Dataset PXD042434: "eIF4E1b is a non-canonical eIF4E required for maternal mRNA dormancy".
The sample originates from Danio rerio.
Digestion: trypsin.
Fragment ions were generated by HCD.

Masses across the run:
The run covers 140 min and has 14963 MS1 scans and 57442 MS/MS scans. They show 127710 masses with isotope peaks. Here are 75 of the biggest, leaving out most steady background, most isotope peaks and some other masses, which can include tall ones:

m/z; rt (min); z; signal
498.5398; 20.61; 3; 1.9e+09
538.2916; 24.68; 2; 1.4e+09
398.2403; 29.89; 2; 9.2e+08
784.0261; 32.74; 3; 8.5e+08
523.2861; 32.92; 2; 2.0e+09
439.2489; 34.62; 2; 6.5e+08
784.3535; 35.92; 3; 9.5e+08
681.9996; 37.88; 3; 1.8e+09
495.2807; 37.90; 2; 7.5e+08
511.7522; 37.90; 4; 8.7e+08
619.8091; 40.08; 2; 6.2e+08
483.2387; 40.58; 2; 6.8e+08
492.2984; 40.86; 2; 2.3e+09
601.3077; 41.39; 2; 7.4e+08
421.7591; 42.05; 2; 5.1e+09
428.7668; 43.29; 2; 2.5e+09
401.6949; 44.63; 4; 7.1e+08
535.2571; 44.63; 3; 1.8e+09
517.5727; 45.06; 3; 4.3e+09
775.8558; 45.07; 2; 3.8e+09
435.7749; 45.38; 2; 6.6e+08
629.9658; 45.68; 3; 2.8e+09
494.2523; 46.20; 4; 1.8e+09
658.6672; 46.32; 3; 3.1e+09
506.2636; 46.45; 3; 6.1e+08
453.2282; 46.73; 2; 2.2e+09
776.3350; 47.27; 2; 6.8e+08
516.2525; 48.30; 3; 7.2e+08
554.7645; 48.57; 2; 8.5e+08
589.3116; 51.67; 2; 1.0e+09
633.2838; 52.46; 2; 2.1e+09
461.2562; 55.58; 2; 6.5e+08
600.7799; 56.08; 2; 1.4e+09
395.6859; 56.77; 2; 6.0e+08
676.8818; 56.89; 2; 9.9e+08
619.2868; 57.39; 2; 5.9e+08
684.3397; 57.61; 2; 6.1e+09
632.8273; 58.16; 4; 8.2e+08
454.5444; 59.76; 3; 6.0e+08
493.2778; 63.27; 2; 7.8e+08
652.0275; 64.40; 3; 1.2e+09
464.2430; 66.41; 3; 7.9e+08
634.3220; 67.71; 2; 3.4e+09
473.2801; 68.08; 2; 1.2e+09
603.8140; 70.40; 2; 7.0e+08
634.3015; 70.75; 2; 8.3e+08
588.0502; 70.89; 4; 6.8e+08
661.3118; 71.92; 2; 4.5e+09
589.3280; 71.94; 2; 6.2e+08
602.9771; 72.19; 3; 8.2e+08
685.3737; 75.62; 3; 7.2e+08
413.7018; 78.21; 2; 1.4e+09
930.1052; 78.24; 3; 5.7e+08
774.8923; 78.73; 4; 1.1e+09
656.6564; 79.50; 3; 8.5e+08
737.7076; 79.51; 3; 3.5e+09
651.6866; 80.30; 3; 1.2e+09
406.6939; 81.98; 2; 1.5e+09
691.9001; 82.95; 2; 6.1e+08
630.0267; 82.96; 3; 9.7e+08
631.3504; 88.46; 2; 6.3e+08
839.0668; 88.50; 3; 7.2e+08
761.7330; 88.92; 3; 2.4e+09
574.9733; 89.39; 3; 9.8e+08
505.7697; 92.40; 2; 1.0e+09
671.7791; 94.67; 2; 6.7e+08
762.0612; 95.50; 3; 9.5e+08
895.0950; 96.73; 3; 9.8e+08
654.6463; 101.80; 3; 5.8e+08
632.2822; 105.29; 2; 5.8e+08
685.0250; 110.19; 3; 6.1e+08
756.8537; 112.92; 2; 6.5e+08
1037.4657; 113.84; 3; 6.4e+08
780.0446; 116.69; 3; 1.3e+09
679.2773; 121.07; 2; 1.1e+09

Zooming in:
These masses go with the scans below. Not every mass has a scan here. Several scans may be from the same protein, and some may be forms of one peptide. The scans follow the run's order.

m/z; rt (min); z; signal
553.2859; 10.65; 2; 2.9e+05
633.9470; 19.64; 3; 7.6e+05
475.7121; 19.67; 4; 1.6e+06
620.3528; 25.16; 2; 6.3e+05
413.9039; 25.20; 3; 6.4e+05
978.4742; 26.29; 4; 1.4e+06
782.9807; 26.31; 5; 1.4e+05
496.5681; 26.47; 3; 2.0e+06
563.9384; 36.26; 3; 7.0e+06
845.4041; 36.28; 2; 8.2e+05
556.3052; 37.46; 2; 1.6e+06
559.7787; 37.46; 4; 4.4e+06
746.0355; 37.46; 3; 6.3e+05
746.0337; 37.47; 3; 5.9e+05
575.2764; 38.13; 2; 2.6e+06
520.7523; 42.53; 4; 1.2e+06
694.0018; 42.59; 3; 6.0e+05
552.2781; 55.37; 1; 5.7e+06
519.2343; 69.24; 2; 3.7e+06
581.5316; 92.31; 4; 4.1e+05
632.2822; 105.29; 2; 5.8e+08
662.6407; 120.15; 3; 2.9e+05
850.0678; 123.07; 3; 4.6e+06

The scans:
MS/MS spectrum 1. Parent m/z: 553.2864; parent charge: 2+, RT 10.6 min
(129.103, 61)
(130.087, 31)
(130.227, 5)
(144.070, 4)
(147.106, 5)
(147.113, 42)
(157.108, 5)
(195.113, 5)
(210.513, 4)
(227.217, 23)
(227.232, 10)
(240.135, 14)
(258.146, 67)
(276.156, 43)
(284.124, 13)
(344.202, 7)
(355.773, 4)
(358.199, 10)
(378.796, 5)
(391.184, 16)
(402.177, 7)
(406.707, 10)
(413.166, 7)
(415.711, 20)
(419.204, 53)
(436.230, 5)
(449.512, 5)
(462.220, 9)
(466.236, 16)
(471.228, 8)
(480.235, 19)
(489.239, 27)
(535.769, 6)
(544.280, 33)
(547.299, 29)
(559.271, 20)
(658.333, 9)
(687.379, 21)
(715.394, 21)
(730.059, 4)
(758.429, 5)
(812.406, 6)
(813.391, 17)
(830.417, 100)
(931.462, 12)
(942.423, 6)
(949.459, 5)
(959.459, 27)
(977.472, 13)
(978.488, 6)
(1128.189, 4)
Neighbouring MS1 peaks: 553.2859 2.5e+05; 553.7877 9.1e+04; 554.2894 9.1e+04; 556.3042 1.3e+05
Marked peaks: 129.103 (y1-H2O), 130.087 (y1-NH3), 147.113 (y1), 258.146 (y2-H2O), 276.156 (y2), 284.124 (PAD internal), 358.199 (b6++), 391.184 (y3), 402.177 (b3-NH3), 406.707 (b7-H2O++), 413.166 (PADE internal), 415.711 (b7++), 419.204 (b3), 462.220 (y4), 466.236 (y8-H2O++), 471.228 (b8-H2O++), 480.235 (b8++), 544.280 (prec-H2O++), 547.299 (b4), 559.271 (y5), 715.394 (b6), 812.406 (b7-H2O), 813.391 (b7-NH3), 830.417 (b7), 931.462 (y8-H2O), 942.423 (b8-NH3), 949.459 (y8), 959.459 (b8)
Putative IDs:
1. RFDKPADEK | 99%
Protein: SERPINE1 mRNA-binding protein 1 isoform X1 (serbp1a, F1Q5Q3)

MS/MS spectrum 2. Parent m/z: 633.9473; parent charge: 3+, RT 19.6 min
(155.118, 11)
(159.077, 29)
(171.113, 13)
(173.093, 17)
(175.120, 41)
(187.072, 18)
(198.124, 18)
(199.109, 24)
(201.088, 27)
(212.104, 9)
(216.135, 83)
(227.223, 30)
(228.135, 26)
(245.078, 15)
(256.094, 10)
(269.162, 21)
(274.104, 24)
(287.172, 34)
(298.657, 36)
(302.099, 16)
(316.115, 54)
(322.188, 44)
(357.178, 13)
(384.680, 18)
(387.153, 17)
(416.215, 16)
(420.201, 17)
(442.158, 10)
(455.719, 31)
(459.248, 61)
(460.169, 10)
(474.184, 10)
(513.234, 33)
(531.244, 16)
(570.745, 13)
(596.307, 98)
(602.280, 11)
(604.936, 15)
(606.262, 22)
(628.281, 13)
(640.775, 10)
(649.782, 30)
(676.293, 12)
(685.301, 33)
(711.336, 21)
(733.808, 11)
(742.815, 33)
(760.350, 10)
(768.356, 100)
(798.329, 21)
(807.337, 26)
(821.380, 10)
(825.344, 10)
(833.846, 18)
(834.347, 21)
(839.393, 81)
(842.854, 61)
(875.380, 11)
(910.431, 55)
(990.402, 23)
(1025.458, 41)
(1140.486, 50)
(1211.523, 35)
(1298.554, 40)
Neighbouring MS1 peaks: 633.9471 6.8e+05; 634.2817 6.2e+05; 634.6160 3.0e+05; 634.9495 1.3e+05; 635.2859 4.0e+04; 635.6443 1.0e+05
Marked peaks: 159.077 (AS internal), 173.093 (AE-CO internal), 175.120 (y1), 187.072 (DA internal), 198.124 (b2-H2O), 199.109 (b2-NH3), 201.088 (AE internal), 216.135 (b2), 245.078 (ED internal), 256.094 (DAS-H2O internal), 269.162 (b3-H2O), 274.104 (DAS internal), 287.172 (b3), 298.657 (y4++), 302.099 (ADD internal), 316.115 (AED internal), 322.188 (y2), 384.680 (y6++), 387.153 (AEDA internal), 416.215 (b4), 420.201 (y7++), 455.719 (y8++), 459.248 (y3), 513.234 (y9++), 531.244 (b5), 570.745 (y10++), 596.307 (y4), 602.280 (b6), 604.936 (y17+++), 606.262 (y11++), 640.775 (y12-H2O++), 649.782 (y12++), 676.293 (y13-H2O++), 685.301 (y13++), 711.336 (y5), 733.808 (y14-H2O++), 742.815 (y14++), 760.350 (b8), 768.356 (y6), 798.329 (y15-H2O++), 807.337 (y15++), 821.380 (y7-H2O), 833.846 (y16-H2O++), 834.347 (y16-NH3++), 839.393 (y7), 842.854 (y16++), 875.380 (b9), 910.431 (y8), 990.402 (b10), 1025.458 (y9), 1140.486 (y10), 1211.523 (y11), 1298.554 (y12)
Putative IDs:
1. SKAEDASADDAAGDHHFR | 99%
Protein: SERPINE1 mRNA-binding protein 1 isoform X1 (serbp1a, F1Q5Q3)

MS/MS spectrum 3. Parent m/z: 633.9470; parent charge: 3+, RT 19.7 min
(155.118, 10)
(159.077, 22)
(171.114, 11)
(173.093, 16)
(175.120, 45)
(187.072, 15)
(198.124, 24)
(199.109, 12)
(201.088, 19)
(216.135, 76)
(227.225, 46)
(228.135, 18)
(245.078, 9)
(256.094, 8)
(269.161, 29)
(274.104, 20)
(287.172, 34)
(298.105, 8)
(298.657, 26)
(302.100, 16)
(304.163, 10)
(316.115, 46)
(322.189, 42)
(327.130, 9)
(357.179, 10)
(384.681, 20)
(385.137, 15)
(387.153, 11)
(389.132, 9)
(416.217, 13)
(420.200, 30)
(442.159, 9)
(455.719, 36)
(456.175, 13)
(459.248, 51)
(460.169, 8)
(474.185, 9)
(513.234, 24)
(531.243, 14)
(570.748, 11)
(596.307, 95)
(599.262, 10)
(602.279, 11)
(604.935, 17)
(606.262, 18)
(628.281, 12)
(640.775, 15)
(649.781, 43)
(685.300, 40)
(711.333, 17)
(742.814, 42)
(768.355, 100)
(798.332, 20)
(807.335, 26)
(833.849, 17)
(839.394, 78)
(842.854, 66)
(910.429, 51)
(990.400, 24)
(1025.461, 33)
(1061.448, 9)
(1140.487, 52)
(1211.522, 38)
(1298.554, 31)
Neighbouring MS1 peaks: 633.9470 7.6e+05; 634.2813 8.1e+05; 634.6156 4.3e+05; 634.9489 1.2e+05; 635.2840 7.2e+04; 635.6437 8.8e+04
Same precursor as scan 2 and at about the same time. The peaks in common include scan 2's y11++, y12, y12++, y13++, y14++, y15++, y16++ and y17+++.
Marked peaks: 159.077 (AS internal), 173.093 (AE-CO internal), 175.120 (y1), 187.072 (DA internal), 198.124 (b2-H2O), 199.109 (b2-NH3), 201.088 (AE internal), 216.135 (b2), 245.078 (ED internal), 256.094 (DAS-H2O internal), 269.161 (b3-H2O), 274.104 (DAS internal), 287.172 (b3), 298.105 (AED-H2O internal), 298.657 (y4++), 302.100 (ADD internal), 316.115 (AED internal), 322.189 (y2), 384.681 (y6++), 387.153 (AEDA internal), 389.132 (SADD internal), 416.217 (b4), 420.200 (y7++), 455.719 (y8++), 459.248 (y3), 513.234 (y9++), 531.243 (b5), 570.748 (y10++), 596.307 (y4), 602.279 (b6), 604.935 (y17+++), 606.262 (y11++), 640.775 (y12-H2O++), 649.781 (y12++), 685.300 (y13++), 711.333 (y5), 742.814 (y14++), 768.355 (y6), 798.332 (y15-H2O++), 807.335 (y15++), 833.849 (y16-H2O++), 839.394 (y7), 842.854 (y16++), 910.429 (y8), 990.400 (b10), 1025.461 (y9), 1061.448 (b11), 1140.487 (y10), 1211.522 (y11), 1298.554 (y12)
Putative IDs:
1. SKAEDASADDAAGDHHFR | 99%
Protein: SERPINE1 mRNA-binding protein 1 isoform X1 (serbp1a, F1Q5Q3)

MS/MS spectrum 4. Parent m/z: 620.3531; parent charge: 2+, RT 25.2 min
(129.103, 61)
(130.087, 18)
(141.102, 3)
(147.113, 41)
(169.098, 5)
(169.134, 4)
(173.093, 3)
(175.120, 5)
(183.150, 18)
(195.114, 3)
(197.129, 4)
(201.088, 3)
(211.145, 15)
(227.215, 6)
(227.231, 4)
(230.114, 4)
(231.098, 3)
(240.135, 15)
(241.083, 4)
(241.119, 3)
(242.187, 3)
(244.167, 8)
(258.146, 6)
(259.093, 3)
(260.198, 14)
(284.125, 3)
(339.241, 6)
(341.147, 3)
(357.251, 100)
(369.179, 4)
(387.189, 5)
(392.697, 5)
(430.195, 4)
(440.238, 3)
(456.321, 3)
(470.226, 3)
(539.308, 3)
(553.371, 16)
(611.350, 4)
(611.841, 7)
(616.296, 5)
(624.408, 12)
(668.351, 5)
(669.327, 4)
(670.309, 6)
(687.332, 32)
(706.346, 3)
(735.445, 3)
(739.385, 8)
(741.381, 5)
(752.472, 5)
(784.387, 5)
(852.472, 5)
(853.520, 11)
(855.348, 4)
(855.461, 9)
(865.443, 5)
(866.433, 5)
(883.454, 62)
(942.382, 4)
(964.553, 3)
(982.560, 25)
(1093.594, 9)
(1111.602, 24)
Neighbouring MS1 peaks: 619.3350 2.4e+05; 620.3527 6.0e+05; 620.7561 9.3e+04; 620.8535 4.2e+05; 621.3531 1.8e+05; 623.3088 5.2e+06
Marked peaks: 129.103 (y1-H2O), 130.087 (y1-NH3), 141.102 (AP-CO internal), 147.113 (y1), 169.098 (AP internal), 169.134 (PV-CO internal), 183.150 (PL-CO internal), 197.129 (PV internal), 211.145 (PL internal), 230.114 (TQ internal), 231.098 (ET internal), 240.135 (b2-H2O), 241.083 (EE-H2O internal), 241.119 (b2-NH3), 242.187 (y2-H2O), 258.146 (b2), 259.093 (EE internal), 260.198 (y2), 339.241 (y3-H2O), 357.251 (y3), 369.179 (b3-H2O), 387.189 (b3), 392.697 (b7++), 430.195 (ETQA internal), 456.321 (y4), 470.226 (b4-H2O), 553.371 (y5), 611.350 (prec-H2O++), 611.841 (prec-NH3++), 616.296 (b5), 624.408 (y6), 669.327 (b6-H2O), 670.309 (b6-NH3), 687.332 (b6), 735.445 (y7-NH3), 752.472 (y7), 784.387 (b7), 853.520 (y8), 855.461 (a8), 865.443 (b8-H2O), 866.433 (b8-NH3), 883.454 (b8), 964.553 (y9-H2O), 982.560 (y9), 1093.594 (b10), 1111.602 (y10)
Putative IDs:
1. KEETQAPVPLK | 99%
Protein: SERPINE1 mRNA-binding protein 1 isoform X1 (serbp1a, F1Q5Q3)

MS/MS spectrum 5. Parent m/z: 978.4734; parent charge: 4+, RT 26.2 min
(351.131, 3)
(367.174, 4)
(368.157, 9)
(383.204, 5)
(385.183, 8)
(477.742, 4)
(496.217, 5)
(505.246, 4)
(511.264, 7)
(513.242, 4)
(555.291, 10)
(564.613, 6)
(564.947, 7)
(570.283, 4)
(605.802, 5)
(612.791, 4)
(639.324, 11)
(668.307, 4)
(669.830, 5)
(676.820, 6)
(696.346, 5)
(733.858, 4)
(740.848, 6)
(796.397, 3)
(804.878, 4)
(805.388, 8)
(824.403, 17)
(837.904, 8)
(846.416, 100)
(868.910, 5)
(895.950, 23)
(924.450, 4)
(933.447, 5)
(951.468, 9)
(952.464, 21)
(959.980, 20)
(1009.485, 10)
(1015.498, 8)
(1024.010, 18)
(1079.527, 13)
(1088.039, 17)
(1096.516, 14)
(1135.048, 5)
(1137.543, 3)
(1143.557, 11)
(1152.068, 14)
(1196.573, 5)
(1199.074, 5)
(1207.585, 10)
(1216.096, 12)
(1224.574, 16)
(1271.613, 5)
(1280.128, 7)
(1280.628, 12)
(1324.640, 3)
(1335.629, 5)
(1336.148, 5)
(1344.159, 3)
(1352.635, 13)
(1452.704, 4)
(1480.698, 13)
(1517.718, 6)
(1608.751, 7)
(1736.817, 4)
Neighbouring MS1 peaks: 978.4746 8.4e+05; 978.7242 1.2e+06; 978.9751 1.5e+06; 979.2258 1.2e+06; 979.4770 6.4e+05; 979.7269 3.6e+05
Marked peaks: 383.204 (b3), 385.183 (QQQ internal), 477.742 (y9++), 505.246 (b9++), 511.264 (b4), 513.242 (QQQQ internal), 555.291 (y5), 564.613 (y16+++), 564.947 (y16+++ isotope), 570.283 (y11++), 605.802 (y12++), 612.791 (b11++), 639.324 (b5), 668.307 (b12-NH3++), 669.830 (y13++), 676.820 (b12++), 696.346 (b6), 733.858 (y14++), 740.848 (b13++), 804.878 (b14++), 824.403 (b7), 837.904 (y16-NH3++), 846.416 (y16++), 868.910 (b15++), 895.950 (y17++), 951.468 (y18-NH3++), 952.464 (b8), 959.980 (y18++), 1009.485 (b9), 1015.498 (y19-NH3++), 1024.010 (y19++), 1079.527 (y20-NH3++), 1088.039 (y20++), 1096.516 (b10), 1143.557 (y21-NH3++), 1152.068 (y21++), 1196.573 (a11), 1207.585 (y22-NH3++), 1216.096 (y22++), 1224.574 (b11), 1271.613 (y23-NH3++), 1280.128 (y23++), 1280.628 (y23++ isotope), 1324.640 (a12), 1344.159 (y24++), 1352.635 (b12), 1452.704 (a13), 1480.698 (b13), 1608.751 (b14), 1736.817 (b15)
Putative IDs:
1. RPEQQGQQGSQQQQQQQQVPQQQAGQGEGRPPADR | 99%
Protein: SERPINE1 mRNA-binding protein 1 isoform X1 (serbp1a, F1Q5Q3)

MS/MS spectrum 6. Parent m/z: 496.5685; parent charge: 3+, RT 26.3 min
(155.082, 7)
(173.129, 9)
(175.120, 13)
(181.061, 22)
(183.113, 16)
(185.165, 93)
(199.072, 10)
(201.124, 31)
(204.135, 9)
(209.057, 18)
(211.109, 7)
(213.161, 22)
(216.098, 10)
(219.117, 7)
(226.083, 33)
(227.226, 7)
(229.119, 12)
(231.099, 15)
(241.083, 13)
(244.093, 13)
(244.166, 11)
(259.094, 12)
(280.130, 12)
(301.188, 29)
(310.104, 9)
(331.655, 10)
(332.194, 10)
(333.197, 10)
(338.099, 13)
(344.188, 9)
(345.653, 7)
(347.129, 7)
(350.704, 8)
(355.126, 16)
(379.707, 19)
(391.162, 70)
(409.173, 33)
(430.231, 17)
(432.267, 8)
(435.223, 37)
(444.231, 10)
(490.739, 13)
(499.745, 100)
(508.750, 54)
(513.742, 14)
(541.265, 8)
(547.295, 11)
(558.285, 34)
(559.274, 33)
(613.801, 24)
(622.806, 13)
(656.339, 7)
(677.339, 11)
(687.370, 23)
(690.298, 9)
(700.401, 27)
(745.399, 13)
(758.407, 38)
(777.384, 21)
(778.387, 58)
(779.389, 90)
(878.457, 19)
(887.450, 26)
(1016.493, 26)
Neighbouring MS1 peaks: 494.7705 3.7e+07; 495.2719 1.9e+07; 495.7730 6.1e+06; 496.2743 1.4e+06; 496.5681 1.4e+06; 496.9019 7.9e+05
Marked peaks: 155.082 (GP internal), 201.124 (EV-CO internal), 211.109 (EV-H2O internal), 216.098 (a2), 226.083 (b2-H2O), 229.119 (EV internal), 231.099 (EE-CO internal), 241.083 (EE-H2O internal), 244.093 (b2), 244.166 (y2), 259.094 (EE internal), 301.188 (y3), 344.188 (y6++), 355.126 (b3-H2O), 379.707 (y7++), 430.231 (y4), 435.223 (y8-H2O++), 444.231 (y8++), 499.745 (y9-H2O++), 508.750 (y9++), 541.265 (y5-H2O), 558.285 (y10++), 559.274 (y5), 613.801 (y11-H2O++), 622.806 (y11++), 687.370 (y6), 758.407 (y7), 887.450 (y8), 1016.493 (y9)
Putative IDs:
1. ENEVEEAKEEGPK | 99%
Protein: SERPINE1 mRNA-binding protein 1 isoform X1 (serbp1a, F1Q5Q3)

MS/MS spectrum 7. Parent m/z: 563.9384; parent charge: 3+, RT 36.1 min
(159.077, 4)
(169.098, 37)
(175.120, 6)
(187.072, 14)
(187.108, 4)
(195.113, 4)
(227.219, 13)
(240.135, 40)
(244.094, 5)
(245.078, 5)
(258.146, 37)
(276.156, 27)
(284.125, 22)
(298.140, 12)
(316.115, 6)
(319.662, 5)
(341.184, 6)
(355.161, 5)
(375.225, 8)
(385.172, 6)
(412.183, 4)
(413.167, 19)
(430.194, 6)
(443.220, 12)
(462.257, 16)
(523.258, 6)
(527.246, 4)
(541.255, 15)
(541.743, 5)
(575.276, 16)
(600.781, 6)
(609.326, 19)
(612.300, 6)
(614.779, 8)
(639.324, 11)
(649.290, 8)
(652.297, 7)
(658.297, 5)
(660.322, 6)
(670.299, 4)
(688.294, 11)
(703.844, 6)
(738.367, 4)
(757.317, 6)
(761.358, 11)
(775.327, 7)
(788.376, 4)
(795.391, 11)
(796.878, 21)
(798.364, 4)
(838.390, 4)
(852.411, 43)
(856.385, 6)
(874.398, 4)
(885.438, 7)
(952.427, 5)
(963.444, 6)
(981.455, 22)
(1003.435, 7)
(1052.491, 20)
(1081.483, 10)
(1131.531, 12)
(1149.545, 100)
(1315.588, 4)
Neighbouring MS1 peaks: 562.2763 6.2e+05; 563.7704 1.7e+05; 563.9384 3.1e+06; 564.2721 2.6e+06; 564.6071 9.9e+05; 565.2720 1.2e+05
Marked peaks: 159.077 (AD-CO internal), 169.098 (b2), 187.072 (AD internal), 187.108 (SV internal), 244.094 (EGG internal), 245.078 (DE internal), 258.146 (y2-H2O), 276.156 (y2), 284.125 (b3), 298.140 (PAE internal), 316.115 (ADE internal), 319.662 (b6++), 355.161 (PAEG internal), 375.225 (y3), 385.172 (a4), 412.183 (PAEGG internal), 413.167 (b4), 462.257 (y4), 575.276 (y11++), 609.326 (y5), 614.779 (b12++), 639.324 (y12++), 649.290 (b13-H2O++), 658.297 (b13++), 703.844 (y13++), 738.367 (y6), 761.358 (y14++), 795.391 (y7), 796.878 (y15++), 838.390 (b8), 852.411 (y8), 963.444 (y9-H2O), 981.455 (y9), 1052.491 (y10), 1081.483 (b11), 1131.531 (y11-H2O), 1149.545 (y11), 1315.588 (b13)
Putative IDs:
1. PADEKPAEGGEFSVEK | 99%
Protein: SERPINE1 mRNA-binding protein 1 isoform X1 (serbp1a, F1Q5Q3)

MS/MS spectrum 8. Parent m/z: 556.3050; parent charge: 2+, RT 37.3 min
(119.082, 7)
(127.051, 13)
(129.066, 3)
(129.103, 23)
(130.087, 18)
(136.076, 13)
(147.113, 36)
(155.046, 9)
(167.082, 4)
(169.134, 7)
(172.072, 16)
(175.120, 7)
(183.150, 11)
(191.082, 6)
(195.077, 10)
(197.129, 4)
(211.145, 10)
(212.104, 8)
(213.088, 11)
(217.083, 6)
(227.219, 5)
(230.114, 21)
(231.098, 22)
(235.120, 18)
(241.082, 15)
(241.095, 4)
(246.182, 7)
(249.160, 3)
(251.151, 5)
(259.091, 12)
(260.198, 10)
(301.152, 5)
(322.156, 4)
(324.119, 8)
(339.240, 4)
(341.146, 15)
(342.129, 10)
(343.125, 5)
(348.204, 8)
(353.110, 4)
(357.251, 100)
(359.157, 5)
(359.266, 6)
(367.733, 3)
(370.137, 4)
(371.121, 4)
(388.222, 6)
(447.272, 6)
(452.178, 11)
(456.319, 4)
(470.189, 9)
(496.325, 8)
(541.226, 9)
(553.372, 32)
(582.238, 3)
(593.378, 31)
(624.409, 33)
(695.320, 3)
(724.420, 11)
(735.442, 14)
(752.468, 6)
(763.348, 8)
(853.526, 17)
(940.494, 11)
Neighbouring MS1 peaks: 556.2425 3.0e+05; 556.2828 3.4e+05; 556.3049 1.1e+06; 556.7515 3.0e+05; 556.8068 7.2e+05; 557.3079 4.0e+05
Against scan 4, the neutral mass is about 128.10 Da lighter. Recurring here: that scan's y1, y2, y3, y4, y5, y6 and y7. Shifted by that mass: scan 4's b3 to 259.091 (b2 here).
Marked peaks: 129.103 (y1-H2O), 130.087 (y1-NH3), 147.113 (y1), 169.134 (PV-CO internal), 183.150 (PL-CO internal), 197.129 (PV internal), 211.145 (PL internal), 212.104 (TQ-H2O internal), 230.114 (TQ internal), 231.098 (a2), 241.082 (b2-H2O), 259.091 (b2), 260.198 (y2), 301.152 (TQA internal), 339.240 (y3-H2O), 341.146 (ETQ-H2O internal), 342.129 (b3-H2O), 357.251 (y3), 359.157 (ETQ internal), 456.319 (y4), 470.189 (b4-H2O), 541.226 (b5-H2O), 553.372 (y5), 624.409 (y6), 735.442 (y7-NH3), 752.468 (y7)
Putative IDs:
1. EETQAPVPLK | 99%
Protein: SERPINE1 mRNA-binding protein 1 isoform X1 (serbp1a, F1Q5Q3)

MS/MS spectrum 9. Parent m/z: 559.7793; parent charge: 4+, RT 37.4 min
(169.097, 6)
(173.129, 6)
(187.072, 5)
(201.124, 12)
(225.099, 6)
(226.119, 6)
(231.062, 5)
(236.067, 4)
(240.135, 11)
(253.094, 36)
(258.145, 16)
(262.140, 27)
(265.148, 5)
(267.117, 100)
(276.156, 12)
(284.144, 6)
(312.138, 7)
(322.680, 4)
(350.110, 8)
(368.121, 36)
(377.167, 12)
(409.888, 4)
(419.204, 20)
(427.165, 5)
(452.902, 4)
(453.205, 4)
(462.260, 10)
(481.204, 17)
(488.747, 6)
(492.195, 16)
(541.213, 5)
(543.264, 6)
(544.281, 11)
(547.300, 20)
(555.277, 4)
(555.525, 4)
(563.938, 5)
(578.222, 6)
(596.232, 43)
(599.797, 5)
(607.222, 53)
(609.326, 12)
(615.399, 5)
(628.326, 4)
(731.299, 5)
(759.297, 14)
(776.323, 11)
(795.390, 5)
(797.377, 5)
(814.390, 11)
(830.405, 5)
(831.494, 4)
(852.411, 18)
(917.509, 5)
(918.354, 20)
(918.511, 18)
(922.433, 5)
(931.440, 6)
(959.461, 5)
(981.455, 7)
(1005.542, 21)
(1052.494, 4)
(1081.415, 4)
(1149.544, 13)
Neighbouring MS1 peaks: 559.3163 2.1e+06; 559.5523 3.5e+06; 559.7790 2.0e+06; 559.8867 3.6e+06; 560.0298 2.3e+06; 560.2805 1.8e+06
Against scan 7, this peptide measures about 546.29 Da heavier. The peaks in common include scan 7's y2, y4, y5, y7, y8, y9, y10 and y11. Shifted by that mass, divided by the ion's charge: that scan's b4 to 959.461 (b8 here), b13++ to 931.440 (b17++ here).
Marked peaks: 258.145 (y2-H2O), 265.148 (b4-H2O++), 276.156 (y2), 322.680 (b5++), 419.204 (b3), 462.260 (y4), 543.264 (b15+++), 544.281 (b9++), 547.300 (b4), 555.277 (prec-H2O++++), 555.525 (prec-NH3++++), 563.938 (y16+++), 609.326 (y5), 628.326 (b11++), 795.390 (y7), 814.390 (b15++), 852.411 (y8), 922.433 (b17-H2O++), 931.440 (b17++), 959.461 (b8), 981.455 (y9), 1052.494 (y10), 1149.544 (y11)
Putative IDs:
1. RFDKPADEKPAEGGEFSVEK | 99%
Protein: SERPINE1 mRNA-binding protein 1 isoform X1 (serbp1a, F1Q5Q3)

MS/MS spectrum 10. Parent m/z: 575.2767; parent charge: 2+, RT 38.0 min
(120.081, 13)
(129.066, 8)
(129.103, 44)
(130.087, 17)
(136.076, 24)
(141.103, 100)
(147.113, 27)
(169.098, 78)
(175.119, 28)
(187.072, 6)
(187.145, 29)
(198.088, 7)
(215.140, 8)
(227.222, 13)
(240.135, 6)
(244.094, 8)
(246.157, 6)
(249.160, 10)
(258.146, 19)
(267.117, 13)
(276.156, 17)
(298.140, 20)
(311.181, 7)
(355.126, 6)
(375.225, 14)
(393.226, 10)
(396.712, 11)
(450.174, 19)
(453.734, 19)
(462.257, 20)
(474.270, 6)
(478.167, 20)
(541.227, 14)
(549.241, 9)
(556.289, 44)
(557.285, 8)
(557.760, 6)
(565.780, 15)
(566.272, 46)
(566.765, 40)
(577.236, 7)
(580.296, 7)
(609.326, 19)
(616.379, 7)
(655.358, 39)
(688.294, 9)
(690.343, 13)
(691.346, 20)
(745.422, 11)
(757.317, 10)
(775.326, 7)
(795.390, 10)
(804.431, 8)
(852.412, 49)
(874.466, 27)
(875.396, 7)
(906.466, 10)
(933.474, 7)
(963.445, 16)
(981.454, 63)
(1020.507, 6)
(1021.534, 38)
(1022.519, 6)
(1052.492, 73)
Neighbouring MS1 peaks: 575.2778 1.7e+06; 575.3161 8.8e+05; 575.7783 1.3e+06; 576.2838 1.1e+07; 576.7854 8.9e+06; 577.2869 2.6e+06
Relative to scan 7, this peptide measures about 540.25 Da lighter. Recurring here: that scan's y2, y3, y4, y5, y7, y8, y9 and y10. Moved by the same mass: scan 7's b8 to 298.140 (b3 here), b11 to 541.227 (b6 here), b13 to 775.326 (b8 here).
Marked peaks: 120.081 (Imm-F), 129.103 (y1-H2O), 130.087 (y1-NH3), 141.103 (a2), 147.113 (y1), 169.098 (b2), 187.072 (EG internal), 244.094 (EGG internal), 258.146 (y2-H2O), 276.156 (y2), 298.140 (b3), 375.225 (y3), 462.257 (y4), 541.227 (b6), 566.272 (prec-H2O++), 566.765 (prec-NH3++), 609.326 (y5), 688.294 (b7), 757.317 (b8-H2O), 775.326 (b8), 795.390 (y7), 852.412 (y8), 963.445 (y9-H2O), 981.454 (y9), 1052.492 (y10)
Putative IDs:
1. PAEGGEFSVEK | 99%
Protein: SERPINE1 mRNA-binding protein 1 isoform X1 (serbp1a, F1Q5Q3)

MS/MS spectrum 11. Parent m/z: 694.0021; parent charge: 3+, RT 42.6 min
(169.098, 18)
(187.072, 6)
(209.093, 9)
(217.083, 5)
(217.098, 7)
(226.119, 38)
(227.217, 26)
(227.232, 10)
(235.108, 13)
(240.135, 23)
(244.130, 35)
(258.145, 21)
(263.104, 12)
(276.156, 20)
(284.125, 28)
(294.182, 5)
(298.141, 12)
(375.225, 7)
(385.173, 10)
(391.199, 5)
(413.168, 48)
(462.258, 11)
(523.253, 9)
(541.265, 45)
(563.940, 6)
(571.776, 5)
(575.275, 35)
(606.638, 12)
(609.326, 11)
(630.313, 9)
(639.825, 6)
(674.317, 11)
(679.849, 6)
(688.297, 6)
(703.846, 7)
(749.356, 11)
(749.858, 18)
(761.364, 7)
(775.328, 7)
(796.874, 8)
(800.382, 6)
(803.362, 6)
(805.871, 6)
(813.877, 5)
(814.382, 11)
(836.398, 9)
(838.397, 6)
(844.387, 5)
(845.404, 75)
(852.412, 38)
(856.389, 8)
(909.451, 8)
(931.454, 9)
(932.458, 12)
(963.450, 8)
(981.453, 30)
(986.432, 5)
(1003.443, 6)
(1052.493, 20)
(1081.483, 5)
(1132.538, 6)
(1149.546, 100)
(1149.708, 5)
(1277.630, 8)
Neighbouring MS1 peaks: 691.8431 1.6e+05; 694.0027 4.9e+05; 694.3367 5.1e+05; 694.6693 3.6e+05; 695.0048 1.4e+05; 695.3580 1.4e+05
Relative to scan 9, the neutral mass is about 156.10 Da lighter. Recurring here: that scan's y2, y4, y5, y8, y9, y10, y11 and y16+++. Shifted by that mass: scan 9's b3 to 263.104 (b2 here), b4 to 391.199 (b3 here), b8 to 803.362 (b7 here).
Marked peaks: 169.098 (PA internal), 187.072 (AD internal), 235.108 (a2), 244.130 (DK internal), 258.145 (y2-H2O), 263.104 (b2), 276.156 (y2), 284.125 (PAD internal), 298.141 (PAE internal), 375.225 (y3), 391.199 (b3), 413.168 (PADE internal), 462.258 (y4), 541.265 (b10-H2O++), 563.940 (y16+++), 575.275 (y11++), 606.638 (y17+++), 609.326 (y5), 630.313 (y12-H2O++), 674.317 (b6), 703.846 (y13++), 761.364 (y14++), 796.874 (y15++), 803.362 (b7), 836.398 (y16-H2O++), 844.387 (b16-H2O++), 845.404 (y16++), 852.412 (y8), 909.451 (y17++), 931.454 (b8), 963.450 (y9-H2O), 981.453 (y9), 1052.493 (y10), 1149.546 (y11), 1277.630 (y12)
Putative IDs:
1. FDKPADEKPAEGGEFSVEK | 99%
Protein: SERPINE1 mRNA-binding protein 1 isoform X1 (serbp1a, F1Q5Q3)

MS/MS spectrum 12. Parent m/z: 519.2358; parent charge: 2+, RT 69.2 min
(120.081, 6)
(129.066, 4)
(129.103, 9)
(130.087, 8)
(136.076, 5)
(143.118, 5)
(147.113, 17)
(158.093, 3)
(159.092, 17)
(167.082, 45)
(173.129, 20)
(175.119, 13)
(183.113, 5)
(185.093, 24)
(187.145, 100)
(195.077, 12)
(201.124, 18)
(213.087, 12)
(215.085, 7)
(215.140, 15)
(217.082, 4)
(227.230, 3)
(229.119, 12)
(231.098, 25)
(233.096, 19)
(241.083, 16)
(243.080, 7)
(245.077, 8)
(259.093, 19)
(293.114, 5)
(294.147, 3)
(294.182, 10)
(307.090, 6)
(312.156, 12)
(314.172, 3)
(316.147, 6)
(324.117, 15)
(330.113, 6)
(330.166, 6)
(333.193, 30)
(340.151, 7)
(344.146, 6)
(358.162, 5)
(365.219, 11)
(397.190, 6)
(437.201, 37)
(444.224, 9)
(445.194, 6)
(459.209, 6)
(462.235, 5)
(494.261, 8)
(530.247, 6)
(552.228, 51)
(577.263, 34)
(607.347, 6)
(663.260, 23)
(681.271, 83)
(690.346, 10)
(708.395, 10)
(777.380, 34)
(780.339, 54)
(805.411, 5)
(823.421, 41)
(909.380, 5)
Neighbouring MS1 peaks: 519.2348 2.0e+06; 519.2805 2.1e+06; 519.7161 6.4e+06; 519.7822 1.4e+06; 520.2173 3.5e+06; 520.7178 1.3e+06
Marked peaks: 129.103 (y1-H2O), 130.087 (y1-NH3), 147.113 (y1), 159.092 (Imm-W), 233.096 (a2), 243.080 (b2-H2O), 330.113 (b3-H2O), 333.193 (y2), 444.224 (y3-H2O), 462.235 (y3), 577.263 (y4), 690.346 (y5), 777.380 (y6)
Putative IDs:
1. EMSLDEWK | 99%
Protein: SERPINE1 mRNA-binding protein 1 isoform X1 (serbp1a, F1Q5Q3)
Likely co-fragmented peptide: TLDTLEAFK (2+, m/z 519.28): 215.140 (b2), 294.182 (y2), 330.166 (b3), 365.219 (y3), 494.261 (y4), 607.347 (y5), 708.395 (y6), 823.421 (y7)

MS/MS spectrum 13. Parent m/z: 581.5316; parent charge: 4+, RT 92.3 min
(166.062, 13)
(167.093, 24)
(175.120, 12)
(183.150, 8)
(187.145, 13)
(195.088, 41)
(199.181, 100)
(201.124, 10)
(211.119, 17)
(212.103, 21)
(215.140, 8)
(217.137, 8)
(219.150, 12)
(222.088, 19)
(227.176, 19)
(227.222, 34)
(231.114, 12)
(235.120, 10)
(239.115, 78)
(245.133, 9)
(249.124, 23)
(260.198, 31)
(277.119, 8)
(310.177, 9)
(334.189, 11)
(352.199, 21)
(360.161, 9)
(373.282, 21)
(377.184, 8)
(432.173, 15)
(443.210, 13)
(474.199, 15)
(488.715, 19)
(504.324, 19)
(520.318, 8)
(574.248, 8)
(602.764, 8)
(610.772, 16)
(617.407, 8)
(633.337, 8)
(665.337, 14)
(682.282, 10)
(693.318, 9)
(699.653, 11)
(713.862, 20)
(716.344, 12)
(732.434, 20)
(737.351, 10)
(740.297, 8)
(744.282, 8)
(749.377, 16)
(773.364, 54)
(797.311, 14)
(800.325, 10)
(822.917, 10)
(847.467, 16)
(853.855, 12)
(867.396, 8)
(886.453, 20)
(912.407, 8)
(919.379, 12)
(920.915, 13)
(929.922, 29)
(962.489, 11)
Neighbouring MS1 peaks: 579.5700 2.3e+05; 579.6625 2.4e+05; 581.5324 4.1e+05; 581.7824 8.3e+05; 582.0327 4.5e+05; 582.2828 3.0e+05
Marked peaks: none made
Putative IDs: unassigned

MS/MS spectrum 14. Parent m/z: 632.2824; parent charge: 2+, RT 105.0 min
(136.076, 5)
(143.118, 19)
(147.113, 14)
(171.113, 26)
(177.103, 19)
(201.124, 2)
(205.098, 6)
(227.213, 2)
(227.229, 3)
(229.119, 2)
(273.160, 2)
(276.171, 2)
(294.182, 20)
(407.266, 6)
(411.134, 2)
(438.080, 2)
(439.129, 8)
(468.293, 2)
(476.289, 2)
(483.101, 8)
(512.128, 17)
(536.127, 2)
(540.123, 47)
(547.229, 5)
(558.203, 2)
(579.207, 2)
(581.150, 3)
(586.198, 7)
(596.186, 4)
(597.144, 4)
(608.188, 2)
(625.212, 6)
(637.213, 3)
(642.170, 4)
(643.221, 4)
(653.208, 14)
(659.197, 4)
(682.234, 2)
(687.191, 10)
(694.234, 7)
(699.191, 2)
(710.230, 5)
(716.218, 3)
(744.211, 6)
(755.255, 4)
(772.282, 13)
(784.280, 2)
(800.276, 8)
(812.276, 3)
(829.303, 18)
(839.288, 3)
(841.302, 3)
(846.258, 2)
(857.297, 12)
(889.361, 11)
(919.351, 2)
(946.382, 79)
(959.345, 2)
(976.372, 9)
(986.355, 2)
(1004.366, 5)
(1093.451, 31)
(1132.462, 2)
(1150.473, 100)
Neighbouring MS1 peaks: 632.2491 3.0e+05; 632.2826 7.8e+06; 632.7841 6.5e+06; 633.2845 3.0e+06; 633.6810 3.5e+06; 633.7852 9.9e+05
Marked peaks: none made
Putative IDs: none found

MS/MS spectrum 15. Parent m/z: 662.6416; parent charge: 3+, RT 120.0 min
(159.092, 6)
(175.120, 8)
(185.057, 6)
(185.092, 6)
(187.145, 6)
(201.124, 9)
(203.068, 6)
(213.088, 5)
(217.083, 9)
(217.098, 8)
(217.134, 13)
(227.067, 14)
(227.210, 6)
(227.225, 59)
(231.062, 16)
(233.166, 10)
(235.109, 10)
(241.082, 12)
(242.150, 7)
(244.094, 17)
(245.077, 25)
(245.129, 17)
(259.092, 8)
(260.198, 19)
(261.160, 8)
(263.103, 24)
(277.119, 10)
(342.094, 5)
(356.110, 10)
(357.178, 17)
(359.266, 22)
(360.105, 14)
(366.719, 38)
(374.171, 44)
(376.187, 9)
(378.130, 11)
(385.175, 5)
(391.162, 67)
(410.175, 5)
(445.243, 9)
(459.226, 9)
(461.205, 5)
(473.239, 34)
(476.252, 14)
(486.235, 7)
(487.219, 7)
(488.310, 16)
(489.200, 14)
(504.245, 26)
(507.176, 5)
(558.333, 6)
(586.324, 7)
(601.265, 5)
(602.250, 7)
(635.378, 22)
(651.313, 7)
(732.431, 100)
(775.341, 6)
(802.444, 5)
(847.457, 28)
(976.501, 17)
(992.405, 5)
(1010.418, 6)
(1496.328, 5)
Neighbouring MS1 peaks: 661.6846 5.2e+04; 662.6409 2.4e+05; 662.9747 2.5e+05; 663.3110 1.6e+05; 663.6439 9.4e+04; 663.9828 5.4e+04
Marked peaks: 185.092 (DP-CO internal), 203.068 (DD-CO internal), 213.088 (DP internal), 217.083 (DE-CO internal), 217.134 (PF-CO internal), 227.067 (DE-H2O internal), 231.062 (DD internal), 233.166 (LF-CO internal), 235.109 (a2), 241.082 (EE-H2O internal), 242.150 (QL internal), 244.094 (DQ internal), 245.077 (DE internal), 245.129 (PF internal), 259.092 (EE internal), 260.198 (y2), 261.160 (LF internal), 263.103 (b2), 277.119 (FE internal), 342.094 (DDE-H2O internal), 357.178 (DQL internal), 359.266 (y3), 360.105 (DDE internal), 366.719 (y6++), 374.171 (PFE internal), 376.187 (LFD internal), 378.130 (FDD internal), 391.162 (b3), 473.239 (PFEV internal), 476.252 (a4), 486.235 (b4-H2O), 487.219 (b4-NH3), 488.310 (y4), 489.200 (EDPF internal), 504.245 (b4), 507.176 (FDDE internal), 586.324 (PFEVL internal), 635.378 (y5), 651.313 (b5), 732.431 (y6), 847.457 (y7), 976.501 (y8), 992.405 (b8-H2O), 1010.418 (b8)
Putative IDs:
1. FDQLFDDEEDPFEVLK | 99%
Protein: SERPINE1 mRNA-binding protein 1 isoform X1 (serbp1a, F1Q5Q3)

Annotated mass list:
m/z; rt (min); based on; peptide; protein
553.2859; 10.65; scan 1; RFDKPADEK; serbp1a
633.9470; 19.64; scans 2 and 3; SKAEDASADDAAGDHHFR; serbp1a
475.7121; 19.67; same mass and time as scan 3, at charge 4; SKAEDASADDAAGDHHFR; serbp1a
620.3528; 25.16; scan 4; KEETQAPVPLK; serbp1a
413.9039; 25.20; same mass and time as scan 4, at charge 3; KEETQAPVPLK; serbp1a
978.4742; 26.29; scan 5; RPEQQGQQGSQQQQQQQQVPQQQAGQGEGRPPADR; serbp1a
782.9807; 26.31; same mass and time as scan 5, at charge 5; RPEQQGQQGSQQQQQQQQVPQQQAGQGEGRPPADR; serbp1a
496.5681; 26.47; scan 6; ENEVEEAKEEGPK; serbp1a
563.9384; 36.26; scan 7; PADEKPAEGGEFSVEK; serbp1a
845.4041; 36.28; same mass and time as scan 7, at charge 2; PADEKPAEGGEFSVEK; serbp1a
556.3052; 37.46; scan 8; EETQAPVPLK; serbp1a
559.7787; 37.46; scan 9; RFDKPADEKPAEGGEFSVEK; serbp1a
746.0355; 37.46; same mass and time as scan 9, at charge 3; RFDKPADEKPAEGGEFSVEK; serbp1a
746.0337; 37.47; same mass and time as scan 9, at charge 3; RFDKPADEKPAEGGEFSVEK; serbp1a
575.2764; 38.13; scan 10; PAEGGEFSVEK; serbp1a
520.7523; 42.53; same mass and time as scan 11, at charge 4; FDKPADEKPAEGGEFSVEK; serbp1a
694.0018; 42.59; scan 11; FDKPADEKPAEGGEFSVEK; serbp1a
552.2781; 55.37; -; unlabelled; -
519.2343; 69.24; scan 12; EMSLDEWK; serbp1a
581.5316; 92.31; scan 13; unlabelled; -
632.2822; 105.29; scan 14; unlabelled; -
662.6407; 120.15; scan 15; FDQLFDDEEDPFEVLK; serbp1a
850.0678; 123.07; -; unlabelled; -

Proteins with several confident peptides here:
- Scans 1, 2, 3, 4, 5, 6, 7, 8, 9, 10, 11, 12 and 15: 12 peptides of SERPINE1 mRNA-binding protein 1 isoform X1 (serbp1a, F1Q5Q3). These scans cover residues 17-32, 73-83, 93-127, 138-157, 254-274 and 306-323 of its 392 residues.